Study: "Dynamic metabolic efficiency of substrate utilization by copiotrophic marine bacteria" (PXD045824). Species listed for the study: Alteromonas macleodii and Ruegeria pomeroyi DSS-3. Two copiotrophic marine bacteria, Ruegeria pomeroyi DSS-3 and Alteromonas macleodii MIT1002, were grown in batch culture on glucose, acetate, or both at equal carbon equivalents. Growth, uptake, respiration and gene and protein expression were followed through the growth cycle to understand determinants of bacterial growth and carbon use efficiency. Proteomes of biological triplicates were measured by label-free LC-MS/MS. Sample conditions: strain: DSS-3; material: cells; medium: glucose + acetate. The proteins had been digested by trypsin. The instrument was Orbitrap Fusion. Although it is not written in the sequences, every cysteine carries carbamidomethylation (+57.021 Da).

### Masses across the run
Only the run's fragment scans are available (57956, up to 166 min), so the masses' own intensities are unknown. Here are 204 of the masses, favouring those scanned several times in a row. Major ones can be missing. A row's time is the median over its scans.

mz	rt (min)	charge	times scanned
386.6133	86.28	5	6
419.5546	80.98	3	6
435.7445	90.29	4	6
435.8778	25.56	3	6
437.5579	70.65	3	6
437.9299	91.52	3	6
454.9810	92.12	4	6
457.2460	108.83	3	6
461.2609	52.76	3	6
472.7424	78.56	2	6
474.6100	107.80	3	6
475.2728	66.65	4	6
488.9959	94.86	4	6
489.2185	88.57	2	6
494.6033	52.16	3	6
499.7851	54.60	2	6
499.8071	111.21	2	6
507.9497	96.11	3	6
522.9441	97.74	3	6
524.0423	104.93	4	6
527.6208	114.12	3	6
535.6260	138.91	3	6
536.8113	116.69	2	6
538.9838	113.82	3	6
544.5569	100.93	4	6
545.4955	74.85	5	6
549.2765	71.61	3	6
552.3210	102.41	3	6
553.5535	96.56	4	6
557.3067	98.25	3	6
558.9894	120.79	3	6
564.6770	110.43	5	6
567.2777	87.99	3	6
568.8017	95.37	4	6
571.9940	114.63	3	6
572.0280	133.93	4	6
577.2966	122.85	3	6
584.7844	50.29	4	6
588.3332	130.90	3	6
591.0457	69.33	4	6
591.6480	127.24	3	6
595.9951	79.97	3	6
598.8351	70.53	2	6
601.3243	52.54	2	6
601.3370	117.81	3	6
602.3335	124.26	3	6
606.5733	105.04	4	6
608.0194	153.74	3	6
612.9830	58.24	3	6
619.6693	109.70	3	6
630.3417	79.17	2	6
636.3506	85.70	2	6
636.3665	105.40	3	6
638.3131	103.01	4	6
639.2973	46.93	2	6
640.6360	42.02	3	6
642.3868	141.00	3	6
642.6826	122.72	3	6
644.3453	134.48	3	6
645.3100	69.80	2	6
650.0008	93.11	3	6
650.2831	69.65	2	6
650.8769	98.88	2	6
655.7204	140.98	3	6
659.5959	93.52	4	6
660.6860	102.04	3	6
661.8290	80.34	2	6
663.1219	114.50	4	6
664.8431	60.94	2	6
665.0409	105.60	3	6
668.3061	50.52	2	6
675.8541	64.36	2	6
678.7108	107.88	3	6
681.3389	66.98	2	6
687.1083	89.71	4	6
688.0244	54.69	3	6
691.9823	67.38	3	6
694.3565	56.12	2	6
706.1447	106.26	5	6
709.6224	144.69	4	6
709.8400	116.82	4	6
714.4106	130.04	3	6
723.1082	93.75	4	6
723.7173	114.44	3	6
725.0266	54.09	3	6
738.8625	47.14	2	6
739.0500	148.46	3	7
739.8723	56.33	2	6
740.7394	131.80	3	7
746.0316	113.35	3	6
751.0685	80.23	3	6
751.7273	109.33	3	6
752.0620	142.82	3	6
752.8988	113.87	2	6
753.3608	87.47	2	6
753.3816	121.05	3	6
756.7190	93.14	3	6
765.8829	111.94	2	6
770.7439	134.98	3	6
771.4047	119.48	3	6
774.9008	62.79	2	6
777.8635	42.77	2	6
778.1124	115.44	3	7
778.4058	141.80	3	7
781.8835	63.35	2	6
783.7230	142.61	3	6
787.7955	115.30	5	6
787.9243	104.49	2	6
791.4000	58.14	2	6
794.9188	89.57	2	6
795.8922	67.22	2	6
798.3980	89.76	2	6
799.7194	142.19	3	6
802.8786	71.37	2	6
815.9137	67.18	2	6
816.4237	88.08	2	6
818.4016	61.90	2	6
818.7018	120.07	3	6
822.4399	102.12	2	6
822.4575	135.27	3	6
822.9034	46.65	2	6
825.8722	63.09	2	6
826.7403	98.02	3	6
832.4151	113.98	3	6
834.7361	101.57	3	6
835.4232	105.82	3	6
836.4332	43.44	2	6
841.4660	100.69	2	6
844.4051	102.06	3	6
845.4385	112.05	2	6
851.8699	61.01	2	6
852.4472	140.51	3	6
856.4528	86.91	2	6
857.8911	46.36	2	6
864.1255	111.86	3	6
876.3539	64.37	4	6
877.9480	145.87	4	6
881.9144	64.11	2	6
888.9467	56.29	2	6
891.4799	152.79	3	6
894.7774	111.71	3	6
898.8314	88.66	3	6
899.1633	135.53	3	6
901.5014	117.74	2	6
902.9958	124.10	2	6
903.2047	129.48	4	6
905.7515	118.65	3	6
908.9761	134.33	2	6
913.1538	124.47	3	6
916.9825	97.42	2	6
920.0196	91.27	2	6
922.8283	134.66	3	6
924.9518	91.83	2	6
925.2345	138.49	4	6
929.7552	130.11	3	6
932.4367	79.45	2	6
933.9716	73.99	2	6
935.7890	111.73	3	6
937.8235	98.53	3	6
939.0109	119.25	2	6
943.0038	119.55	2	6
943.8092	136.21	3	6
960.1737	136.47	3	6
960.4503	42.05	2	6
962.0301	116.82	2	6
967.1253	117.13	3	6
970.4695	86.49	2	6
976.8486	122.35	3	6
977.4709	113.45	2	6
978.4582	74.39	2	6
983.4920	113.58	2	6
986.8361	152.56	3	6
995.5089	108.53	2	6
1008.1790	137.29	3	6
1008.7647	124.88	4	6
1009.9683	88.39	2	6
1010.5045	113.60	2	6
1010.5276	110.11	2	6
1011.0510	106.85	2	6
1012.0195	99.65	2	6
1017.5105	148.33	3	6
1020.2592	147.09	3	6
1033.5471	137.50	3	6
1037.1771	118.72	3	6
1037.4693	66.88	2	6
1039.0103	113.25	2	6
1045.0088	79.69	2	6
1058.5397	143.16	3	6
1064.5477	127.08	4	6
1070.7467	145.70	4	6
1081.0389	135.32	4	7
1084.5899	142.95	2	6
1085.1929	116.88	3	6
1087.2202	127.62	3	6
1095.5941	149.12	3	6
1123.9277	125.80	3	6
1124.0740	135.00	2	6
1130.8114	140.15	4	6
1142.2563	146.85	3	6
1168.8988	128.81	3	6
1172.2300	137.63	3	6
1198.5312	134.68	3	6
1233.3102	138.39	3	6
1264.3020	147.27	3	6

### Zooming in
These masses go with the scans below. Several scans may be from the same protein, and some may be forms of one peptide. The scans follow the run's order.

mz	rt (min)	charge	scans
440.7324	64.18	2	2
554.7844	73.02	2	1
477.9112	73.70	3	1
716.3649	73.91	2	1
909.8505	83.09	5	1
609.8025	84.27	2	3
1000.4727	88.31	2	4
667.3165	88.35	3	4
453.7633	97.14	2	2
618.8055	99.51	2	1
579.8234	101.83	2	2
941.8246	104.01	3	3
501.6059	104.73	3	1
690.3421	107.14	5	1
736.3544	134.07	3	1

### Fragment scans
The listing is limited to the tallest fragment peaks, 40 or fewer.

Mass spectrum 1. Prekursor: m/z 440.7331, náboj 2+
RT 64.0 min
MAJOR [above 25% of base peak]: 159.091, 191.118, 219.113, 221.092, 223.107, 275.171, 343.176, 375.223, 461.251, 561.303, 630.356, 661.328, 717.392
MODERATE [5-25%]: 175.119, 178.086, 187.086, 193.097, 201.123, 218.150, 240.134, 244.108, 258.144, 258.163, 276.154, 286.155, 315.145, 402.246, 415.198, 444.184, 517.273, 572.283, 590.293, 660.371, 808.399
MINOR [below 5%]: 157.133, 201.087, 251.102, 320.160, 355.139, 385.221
Possible sequences:
#1 YGVWVEK 0.99
From: thioredoxin-dependent peroxiredoxin (SPO2228, Q5LRA1)
Matched peaks: 159.091 imm. W, 193.097 a2, 221.092 b2, 258.144 y2-18, 276.154 y2, 320.160 b3, 343.176 internal GVW, 375.223 y3, 385.221 internal VWV, 415.198 internal WVE, 561.303 y4, 660.371 y5, 717.392 y6
Likely interfering peptide: AFAEWGAK, charge 2, m/z 440.22; its peaks: 218.150 y2, 219.113 b2, 275.171 y3, 461.251 y4, 590.293 y5, 661.328 y6, 808.399 y7

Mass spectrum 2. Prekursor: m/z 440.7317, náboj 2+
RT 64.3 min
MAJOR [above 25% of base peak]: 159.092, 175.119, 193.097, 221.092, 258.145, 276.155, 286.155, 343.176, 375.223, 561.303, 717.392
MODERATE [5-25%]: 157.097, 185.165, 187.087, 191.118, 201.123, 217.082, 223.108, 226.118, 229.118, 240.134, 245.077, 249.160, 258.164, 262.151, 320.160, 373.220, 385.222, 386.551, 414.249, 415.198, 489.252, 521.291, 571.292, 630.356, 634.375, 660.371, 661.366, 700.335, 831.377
Same precursor as scan 1 and at about the same time. Shared peaks include that scan's b2, b3, y2, y3, y4, y5 and y6.
Possible sequences:
#1 YGVWVEK 0.99
From: thioredoxin-dependent peroxiredoxin (SPO2228, Q5LRA1)
Matched peaks: 157.097 internal GV, 159.092 imm. W, 193.097 a2, 201.123 internal VE-28, 221.092 b2, 229.118 internal VE, 258.145 y2-18, 276.155 y2, 286.155 internal VW, 320.160 b3, 343.176 internal GVW, 375.223 y3, 385.222 internal VWV, 415.198 internal WVE, 561.303 y4, 660.371 y5, 717.392 y6

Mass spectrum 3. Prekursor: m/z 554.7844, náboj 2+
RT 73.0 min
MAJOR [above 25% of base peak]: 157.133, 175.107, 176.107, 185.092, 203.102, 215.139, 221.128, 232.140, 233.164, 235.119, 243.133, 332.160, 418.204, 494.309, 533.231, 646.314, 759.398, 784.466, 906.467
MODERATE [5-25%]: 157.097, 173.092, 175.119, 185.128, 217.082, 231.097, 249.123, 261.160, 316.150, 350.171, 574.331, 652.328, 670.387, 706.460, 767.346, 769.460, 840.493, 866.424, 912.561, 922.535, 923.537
Possible sequences:
#1 TTFLIDGEGR 0.99
From: thioredoxin-dependent peroxiredoxin (SPO2228, Q5LRA1)
Matched peaks: 175.107 a2, 175.119 y1, 185.092 b2-18, 203.102 b2, 221.128 internal TF-28, 232.140 y2, 233.164 internal FL-28, 249.123 internal TF, 261.160 internal FL, 332.160 b3-18, 350.171 b3, 418.204 y4, 533.231 y5, 646.314 y6, 759.398 y7, 906.467 y8

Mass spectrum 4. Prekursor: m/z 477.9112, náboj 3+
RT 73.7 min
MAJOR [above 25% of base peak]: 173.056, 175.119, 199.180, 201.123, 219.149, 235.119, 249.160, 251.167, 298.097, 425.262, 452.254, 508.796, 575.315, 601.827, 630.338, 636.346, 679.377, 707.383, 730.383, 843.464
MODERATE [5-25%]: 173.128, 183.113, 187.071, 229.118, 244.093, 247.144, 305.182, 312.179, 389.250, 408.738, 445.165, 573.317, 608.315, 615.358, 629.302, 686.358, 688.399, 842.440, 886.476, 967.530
Possible sequences:
#1 DGGGEISLSDLRGR 0.99
From: thioredoxin-dependent peroxiredoxin (SPO2228, Q5LRA1)
Matched peaks: 173.056 b2, 175.119 y1, 244.093 internal GGE, 251.167 y4^2, 408.738 y7^2, 452.254 y8^2, 508.796 y9^2, 573.317 y10^2, 601.827 y11^2, 629.302 b13^2, 630.338 y12^2, 686.358 y6-17, 886.476 y8-17

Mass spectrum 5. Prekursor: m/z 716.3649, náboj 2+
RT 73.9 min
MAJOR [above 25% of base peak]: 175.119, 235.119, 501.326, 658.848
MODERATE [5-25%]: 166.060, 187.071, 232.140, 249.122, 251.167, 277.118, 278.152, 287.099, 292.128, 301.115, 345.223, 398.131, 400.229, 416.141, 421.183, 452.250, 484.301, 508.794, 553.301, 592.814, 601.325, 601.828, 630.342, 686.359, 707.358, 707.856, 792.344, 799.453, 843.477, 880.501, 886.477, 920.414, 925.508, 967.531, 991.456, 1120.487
The same neutral mass as scan 4, in a different charge state and at about the same time. Recurring here: that scan's y1, y8^2, y9^2, y11^2 and y12^2.
Possible sequences:
#1 DGGGEISLSDLRGR 0.99
From: thioredoxin-dependent peroxiredoxin (SPO2228, Q5LRA1)
Matched peaks: 175.119 y1, 187.071 internal GE, 232.140 y2, 287.099 b4, 301.115 internal GGGE, 398.131 b5-18, 400.229 y7-17^2, 416.141 b5, 452.250 y8^2, 484.301 y4-17, 501.326 y4, 508.794 y9^2, 601.828 y11^2, 630.342 y12^2, 658.848 y13^2, 686.359 y6-17, 707.358 parent-18^2, 707.856 parent-17^2, 886.477 y8-17

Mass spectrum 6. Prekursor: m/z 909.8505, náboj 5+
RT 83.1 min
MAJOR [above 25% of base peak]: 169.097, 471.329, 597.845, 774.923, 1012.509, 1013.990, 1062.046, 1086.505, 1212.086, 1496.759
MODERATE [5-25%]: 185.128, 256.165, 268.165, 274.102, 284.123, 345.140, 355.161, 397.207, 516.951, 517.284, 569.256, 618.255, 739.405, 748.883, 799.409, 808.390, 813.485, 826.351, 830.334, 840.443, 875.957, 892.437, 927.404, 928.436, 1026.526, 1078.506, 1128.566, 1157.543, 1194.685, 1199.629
Possible sequences: no confident match

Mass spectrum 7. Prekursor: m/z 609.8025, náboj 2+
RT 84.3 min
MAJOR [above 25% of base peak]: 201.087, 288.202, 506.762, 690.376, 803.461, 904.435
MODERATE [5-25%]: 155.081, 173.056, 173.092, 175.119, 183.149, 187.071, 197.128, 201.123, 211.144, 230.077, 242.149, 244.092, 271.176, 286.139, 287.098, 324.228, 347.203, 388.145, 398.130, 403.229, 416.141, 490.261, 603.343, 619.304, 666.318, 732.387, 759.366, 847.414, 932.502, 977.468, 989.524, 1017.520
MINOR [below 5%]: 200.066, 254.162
Relative to scan 5, this peptide measures about 213.12 Da lighter. Shared peaks include scan 5's b4, b5 and y1. Shifted by that mass: scan 5's y4 to 288.202 (y2 here).
Possible sequences:
#1 DGGGEISLSDLR 0.99
From: thioredoxin-dependent peroxiredoxin (SPO2228, Q5LRA1)
Matched peaks: 173.056 b2, 175.119 y1, 187.071 internal GE, 201.123 internal IS, 230.077 b3, 244.092 internal GGE, 271.176 y2-17, 287.098 b4, 288.202 y2, 388.145 a5, 398.130 b5-18, 403.229 y3, 416.141 b5, 490.261 y4, 603.343 y5, 690.376 y6, 803.461 y7, 932.502 y8, 989.524 y9

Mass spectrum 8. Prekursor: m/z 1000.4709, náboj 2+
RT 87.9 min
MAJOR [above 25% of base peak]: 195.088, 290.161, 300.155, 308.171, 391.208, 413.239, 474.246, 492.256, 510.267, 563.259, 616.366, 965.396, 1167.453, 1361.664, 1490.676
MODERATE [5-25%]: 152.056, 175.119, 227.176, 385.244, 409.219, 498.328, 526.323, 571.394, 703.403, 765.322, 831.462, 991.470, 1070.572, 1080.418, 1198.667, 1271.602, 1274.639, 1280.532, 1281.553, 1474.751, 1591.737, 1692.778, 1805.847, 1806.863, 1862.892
Possible sequences:
#1 HGLTTPLLSDAESDVCER 0.99
From: thioredoxin-dependent peroxiredoxin (SPO2228, Q5LRA1)
Matched peaks: 175.119 y1, 195.088 b2, 227.176 internal LL, 290.161 b3-18, 308.171 b3, 391.208 b4-18, 409.219 b4, 492.256 b5-18, 510.267 b5, 563.259 y4, 765.322 y6, 965.396 y8, 991.470 parent-18^2, 1080.418 y9, 1167.453 y10, 1280.532 y11, 1490.676 y13, 1591.737 y14, 1692.778 y15, 1805.847 y16, 1806.863 y16 13C, 1862.892 y17
Likely interfering peptide: ADIILISGGNGGTGASPATSIK, charge 2, m/z 1000.53; its peaks: 300.155 b3, 413.239 b4, 526.323 b5, 616.366 y6, 1274.639 y15, 1361.664 y16, 1474.751 y17

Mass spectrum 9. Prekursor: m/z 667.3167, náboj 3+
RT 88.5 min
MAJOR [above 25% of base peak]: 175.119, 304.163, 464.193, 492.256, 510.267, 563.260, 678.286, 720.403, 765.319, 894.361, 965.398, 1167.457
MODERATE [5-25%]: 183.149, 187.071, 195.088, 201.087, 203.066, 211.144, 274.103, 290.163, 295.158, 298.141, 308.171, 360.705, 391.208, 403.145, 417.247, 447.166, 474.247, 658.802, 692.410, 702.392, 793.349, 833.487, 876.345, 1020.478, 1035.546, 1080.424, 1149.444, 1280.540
The same neutral mass as scan 8, at another charge. Shared peaks include that scan's b5, y1, y4, y6, y8, y9, y10 and y11.
Possible sequences:
#1 HGLTTPLLSDAESDVCER 0.99
From: thioredoxin-dependent peroxiredoxin (SPO2228, Q5LRA1)
Matched peaks: 175.119 y1, 183.149 internal PL-28, 187.071 internal DA, 195.088 b2, 201.087 internal AE, 203.066 internal SD, 211.144 internal PL, 274.103 internal SDA, 290.163 b3-18, 295.158 b6-18^2, 304.163 y2, 308.171 b3, 360.705 b7^2, 391.208 b4-18, 403.145 internal SDAE, 417.247 b8^2, 447.166 y3-17, 464.193 y3, 492.256 b5-18, 510.267 b5, 563.260 y4, 678.286 y5, 692.410 a7, 702.392 b7-18, 720.403 b7, 765.319 y6, 833.487 b8, 876.345 y7-18, 894.361 y7, 965.398 y8, 1035.546 b10, 1080.424 y9, 1149.444 y10-18, 1167.457 y10, 1280.540 y11

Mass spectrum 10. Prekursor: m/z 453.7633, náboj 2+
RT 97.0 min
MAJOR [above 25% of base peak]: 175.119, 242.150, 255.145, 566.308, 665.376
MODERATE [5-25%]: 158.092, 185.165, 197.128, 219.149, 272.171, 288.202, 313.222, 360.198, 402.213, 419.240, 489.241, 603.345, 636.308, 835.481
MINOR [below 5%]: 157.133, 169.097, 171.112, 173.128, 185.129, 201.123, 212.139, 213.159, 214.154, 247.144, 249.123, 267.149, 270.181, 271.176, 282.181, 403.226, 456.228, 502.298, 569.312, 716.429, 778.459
Possible sequences:
#1 AGLVFFPR 0.50
#2 AGIVFFPR 0.50
The I/L forms fit the peaks equally well.
From: Methyltransferase, FkbM family (SPO2650, Q5LQ46)
Matched peaks, taking the likeliest candidate: 158.092 y1-17, 171.112 internal GL, 175.119 y1, 185.165 internal LV-28, 213.159 internal LV, 214.154 a3, 219.149 internal VF-28, 242.150 b3, 247.144 internal VF, 255.145 y2-17, 270.181 internal GLV, 272.171 y2, 402.213 y3-17, 419.240 y3, 566.308 y4, 665.376 y5, 778.459 y6, 835.481 y7

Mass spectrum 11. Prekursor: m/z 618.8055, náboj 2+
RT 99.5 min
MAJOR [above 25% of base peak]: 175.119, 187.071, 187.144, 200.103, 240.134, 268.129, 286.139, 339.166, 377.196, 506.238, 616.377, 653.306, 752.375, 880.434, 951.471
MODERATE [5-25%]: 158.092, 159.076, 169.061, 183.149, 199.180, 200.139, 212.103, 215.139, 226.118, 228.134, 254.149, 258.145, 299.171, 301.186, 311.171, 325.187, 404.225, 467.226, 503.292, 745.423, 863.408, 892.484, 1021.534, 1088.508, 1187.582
Possible sequences:
#1 EGVAQVFEAMR 0.99
From: Methyltransferase, FkbM family (SPO2650, Q5LQ46)
Matched peaks: 158.092 y1-17, 159.076 a2, 169.061 b2-18, 175.119 y1, 187.071 b2, 200.103 internal AQ, 200.139 internal QV-28, 228.134 internal QV, 258.145 a3, 268.129 b3-18, 286.139 b3, 299.171 internal VAQ, 339.166 b4-18, 377.196 y3, 467.226 b5-18, 506.238 y4, 653.306 y5, 752.375 y6, 863.408 y7-17, 880.434 y7, 951.471 y8

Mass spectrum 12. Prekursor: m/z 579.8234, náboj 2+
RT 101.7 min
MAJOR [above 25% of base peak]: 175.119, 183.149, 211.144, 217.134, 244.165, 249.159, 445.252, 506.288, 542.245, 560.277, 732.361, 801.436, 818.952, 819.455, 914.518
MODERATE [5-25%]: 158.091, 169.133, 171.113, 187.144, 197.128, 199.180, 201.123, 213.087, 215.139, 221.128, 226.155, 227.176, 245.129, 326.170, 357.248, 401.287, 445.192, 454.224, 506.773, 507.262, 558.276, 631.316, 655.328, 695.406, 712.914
Possible sequences:
#1 FPLDTDILPK 0.99
From: Methyltransferase, FkbM family (SPO2650, Q5LQ46)
Matched peaks: 217.134 a2, 226.155 y2-18, 244.165 y2, 245.129 b2, 326.170 internal PLD, 357.248 y3, 445.192 internal LDTD, 506.288 y9^2, 542.245 internal PLDTD, 655.328 internal PLDTDI, 801.436 y7, 914.518 y8

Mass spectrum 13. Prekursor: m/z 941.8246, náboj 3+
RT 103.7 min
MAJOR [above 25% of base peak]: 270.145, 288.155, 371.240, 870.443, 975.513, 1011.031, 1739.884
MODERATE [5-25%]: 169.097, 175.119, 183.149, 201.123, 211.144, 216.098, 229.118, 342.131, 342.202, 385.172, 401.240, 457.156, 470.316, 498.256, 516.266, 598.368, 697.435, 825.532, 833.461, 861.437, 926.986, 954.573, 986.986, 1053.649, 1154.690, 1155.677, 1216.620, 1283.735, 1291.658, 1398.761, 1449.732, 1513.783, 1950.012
Possible sequences:
#1 SSILDSSLAPLPEDDETVEKVQVPVR 0.99
From: Methyltransferase, FkbM family (SPO2650, Q5LQ46)
Matched peaks: 169.097 internal AP, 175.119 y1, 183.149 internal PL-28, 201.123 internal SI, 211.144 internal PL, 229.118 internal LD, 270.145 b3-18, 288.155 b3, 342.131 internal PED, 342.202 internal ILD, 371.240 y3, 401.240 b4, 457.156 internal PEDD, 498.256 b5-18, 516.266 b5, 598.368 y5, 697.435 y6, 825.532 y7, 861.437 y15-18^2, 870.443 y15^2, 926.986 y16^2, 954.573 y8, 975.513 y17^2, 1011.031 y18^2, 1053.649 y9, 1154.690 y10, 1283.735 y11, 1398.761 y12, 1513.783 y13, 1739.884 y15, 1950.012 y17

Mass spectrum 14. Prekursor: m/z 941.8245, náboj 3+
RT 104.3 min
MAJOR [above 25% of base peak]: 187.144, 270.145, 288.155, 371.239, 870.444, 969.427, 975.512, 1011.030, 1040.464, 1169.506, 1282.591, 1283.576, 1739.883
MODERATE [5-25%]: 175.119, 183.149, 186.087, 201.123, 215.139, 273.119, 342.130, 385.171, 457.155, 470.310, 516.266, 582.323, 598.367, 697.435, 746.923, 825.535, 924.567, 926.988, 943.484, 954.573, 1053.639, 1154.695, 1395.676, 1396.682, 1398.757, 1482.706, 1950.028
The same precursor as scan 13. Shared peaks include scan 13's y10, y12, y15, y15^2, y16^2, y17, y17^2 and y18^2.
Possible sequences:
#1 SSILDSSLAPLPEDDETVEKVQVPVR 0.99
From: Methyltransferase, FkbM family (SPO2650, Q5LQ46)
Matched peaks: 175.119 y1, 201.123 internal SI, 270.145 b3-18, 288.155 b3, 342.130 internal PED, 371.239 y3, 457.155 internal PEDD, 470.310 y4, 516.266 b5, 598.367 y5, 697.435 y6, 825.535 y7, 870.444 y15^2, 926.988 y16^2, 954.573 y8, 975.512 y17^2, 1011.030 y18^2, 1053.639 y9, 1154.695 y10, 1398.757 y12, 1739.883 y15, 1950.028 y17

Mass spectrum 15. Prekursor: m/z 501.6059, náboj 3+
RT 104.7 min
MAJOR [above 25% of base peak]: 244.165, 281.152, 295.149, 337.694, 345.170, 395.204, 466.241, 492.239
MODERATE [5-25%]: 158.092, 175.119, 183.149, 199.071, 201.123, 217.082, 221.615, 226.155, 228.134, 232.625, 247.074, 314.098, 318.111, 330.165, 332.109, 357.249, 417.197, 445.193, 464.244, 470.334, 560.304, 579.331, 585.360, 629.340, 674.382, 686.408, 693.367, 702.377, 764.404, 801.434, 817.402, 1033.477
Compared with scan 12, this peptide measures about 344.16 Da heavier. Shared peaks include scan 12's y2, y3 and y7.
Possible sequences:
#1 GMRFPLDTDILPK 0.99
From: Methyltransferase, FkbM family (SPO2650, Q5LQ46)
Matched peaks: 199.071 internal DT-18, 217.082 internal DT, 226.155 y2-18, 244.165 y2, 295.149 b5^2, 314.098 internal DTD-18, 330.165 internal LDT, 332.109 internal DTD, 345.170 b3, 357.249 y3, 445.193 internal LDTD, 464.244 a4, 470.334 y4, 492.239 b4, 585.360 y5, 674.382 a6, 686.408 y6, 702.377 b6, 801.434 y7, 817.402 b7, 1033.477 b9
Likely interfering peptide: MDALSSMANIAGYR, charge 3, m/z 500.57; its peaks: 175.119 y1, 247.074 b2, 318.111 b3, 395.204 y3, 466.241 y4, 693.367 y6, 764.404 y7

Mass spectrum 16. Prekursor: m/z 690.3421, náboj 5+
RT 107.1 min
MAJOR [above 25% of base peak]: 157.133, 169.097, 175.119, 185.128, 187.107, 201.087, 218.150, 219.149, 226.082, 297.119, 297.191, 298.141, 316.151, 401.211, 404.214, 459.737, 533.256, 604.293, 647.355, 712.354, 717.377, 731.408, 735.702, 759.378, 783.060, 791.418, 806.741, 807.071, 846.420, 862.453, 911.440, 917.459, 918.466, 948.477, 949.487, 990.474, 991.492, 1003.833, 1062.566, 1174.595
Possible sequences: unknown
Part of the spectrum fits: AAPAKPAPSRDEASEAEIRAGEAAALAELAEADAK, charge 5, m/z 690.35; its peaks: 218.150 y2, 404.214 y4, 533.256 y5, 604.293 y6, 717.377 y7, 846.420 y8, 917.459 y9, 1062.566 b11

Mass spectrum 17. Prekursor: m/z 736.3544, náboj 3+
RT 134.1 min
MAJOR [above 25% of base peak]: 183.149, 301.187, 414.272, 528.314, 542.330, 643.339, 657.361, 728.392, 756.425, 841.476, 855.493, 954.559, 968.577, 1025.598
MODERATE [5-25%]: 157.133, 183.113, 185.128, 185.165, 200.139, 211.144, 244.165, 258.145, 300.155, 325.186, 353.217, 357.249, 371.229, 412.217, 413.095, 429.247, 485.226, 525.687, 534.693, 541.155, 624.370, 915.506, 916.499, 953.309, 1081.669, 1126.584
Possible sequences: none found
Part of the spectrum fits: VGTLVATPLNCLLVLDNGPIK, charge 3, m/z 736.42; its peaks: 258.145 b3, 357.249 y3, 371.229 b4, 414.272 y4, 528.314 y5, 643.339 y6, 756.425 y7, 855.493 y8, 968.577 y9

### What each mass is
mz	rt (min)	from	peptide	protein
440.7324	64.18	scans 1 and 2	YGVWVEK	thioredoxin-dependent peroxiredoxin (Q5LRA1)
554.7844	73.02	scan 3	TTFLIDGEGR	thioredoxin-dependent peroxiredoxin (Q5LRA1)
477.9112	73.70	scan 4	DGGGEISLSDLRGR	thioredoxin-dependent peroxiredoxin (Q5LRA1)
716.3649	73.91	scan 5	DGGGEISLSDLRGR	thioredoxin-dependent peroxiredoxin (Q5LRA1)
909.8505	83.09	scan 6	not assigned	-
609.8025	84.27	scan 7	DGGGEISLSDLR	thioredoxin-dependent peroxiredoxin (Q5LRA1)
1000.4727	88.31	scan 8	HGLTTPLLSDAESDVCER	thioredoxin-dependent peroxiredoxin (Q5LRA1)
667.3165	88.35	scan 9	HGLTTPLLSDAESDVCER	thioredoxin-dependent peroxiredoxin (Q5LRA1)
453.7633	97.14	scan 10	AGLVFFPR (I or L uncertain)	Methyltransferase, FkbM family (Q5LQ46)
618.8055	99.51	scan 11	EGVAQVFEAMR	Methyltransferase, FkbM family (Q5LQ46)
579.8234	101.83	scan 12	FPLDTDILPK	Methyltransferase, FkbM family (Q5LQ46)
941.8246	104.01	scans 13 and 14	SSILDSSLAPLPEDDETVEKVQVPVR	Methyltransferase, FkbM family (Q5LQ46)
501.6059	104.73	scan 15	GMRFPLDTDILPK	Methyltransferase, FkbM family (Q5LQ46)
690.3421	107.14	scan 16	not assigned	-
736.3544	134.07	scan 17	not assigned	-

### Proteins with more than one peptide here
- Scans 1, 2, 3, 4, 5, 7, 8 and 9: 5 peptides of thioredoxin-dependent peroxiredoxin (SPO2228, Q5LRA1). These scans cover residues 16-29, 83-107 and 120-129 of its 153 residues.
- Scans 10, 11, 12, 13, 14 and 15: 5 peptides of Methyltransferase, FkbM family (SPO2650, Q5LQ46). These scans cover residues 17-29, 126-151, 200-210 and 212-219 of its 232 residues.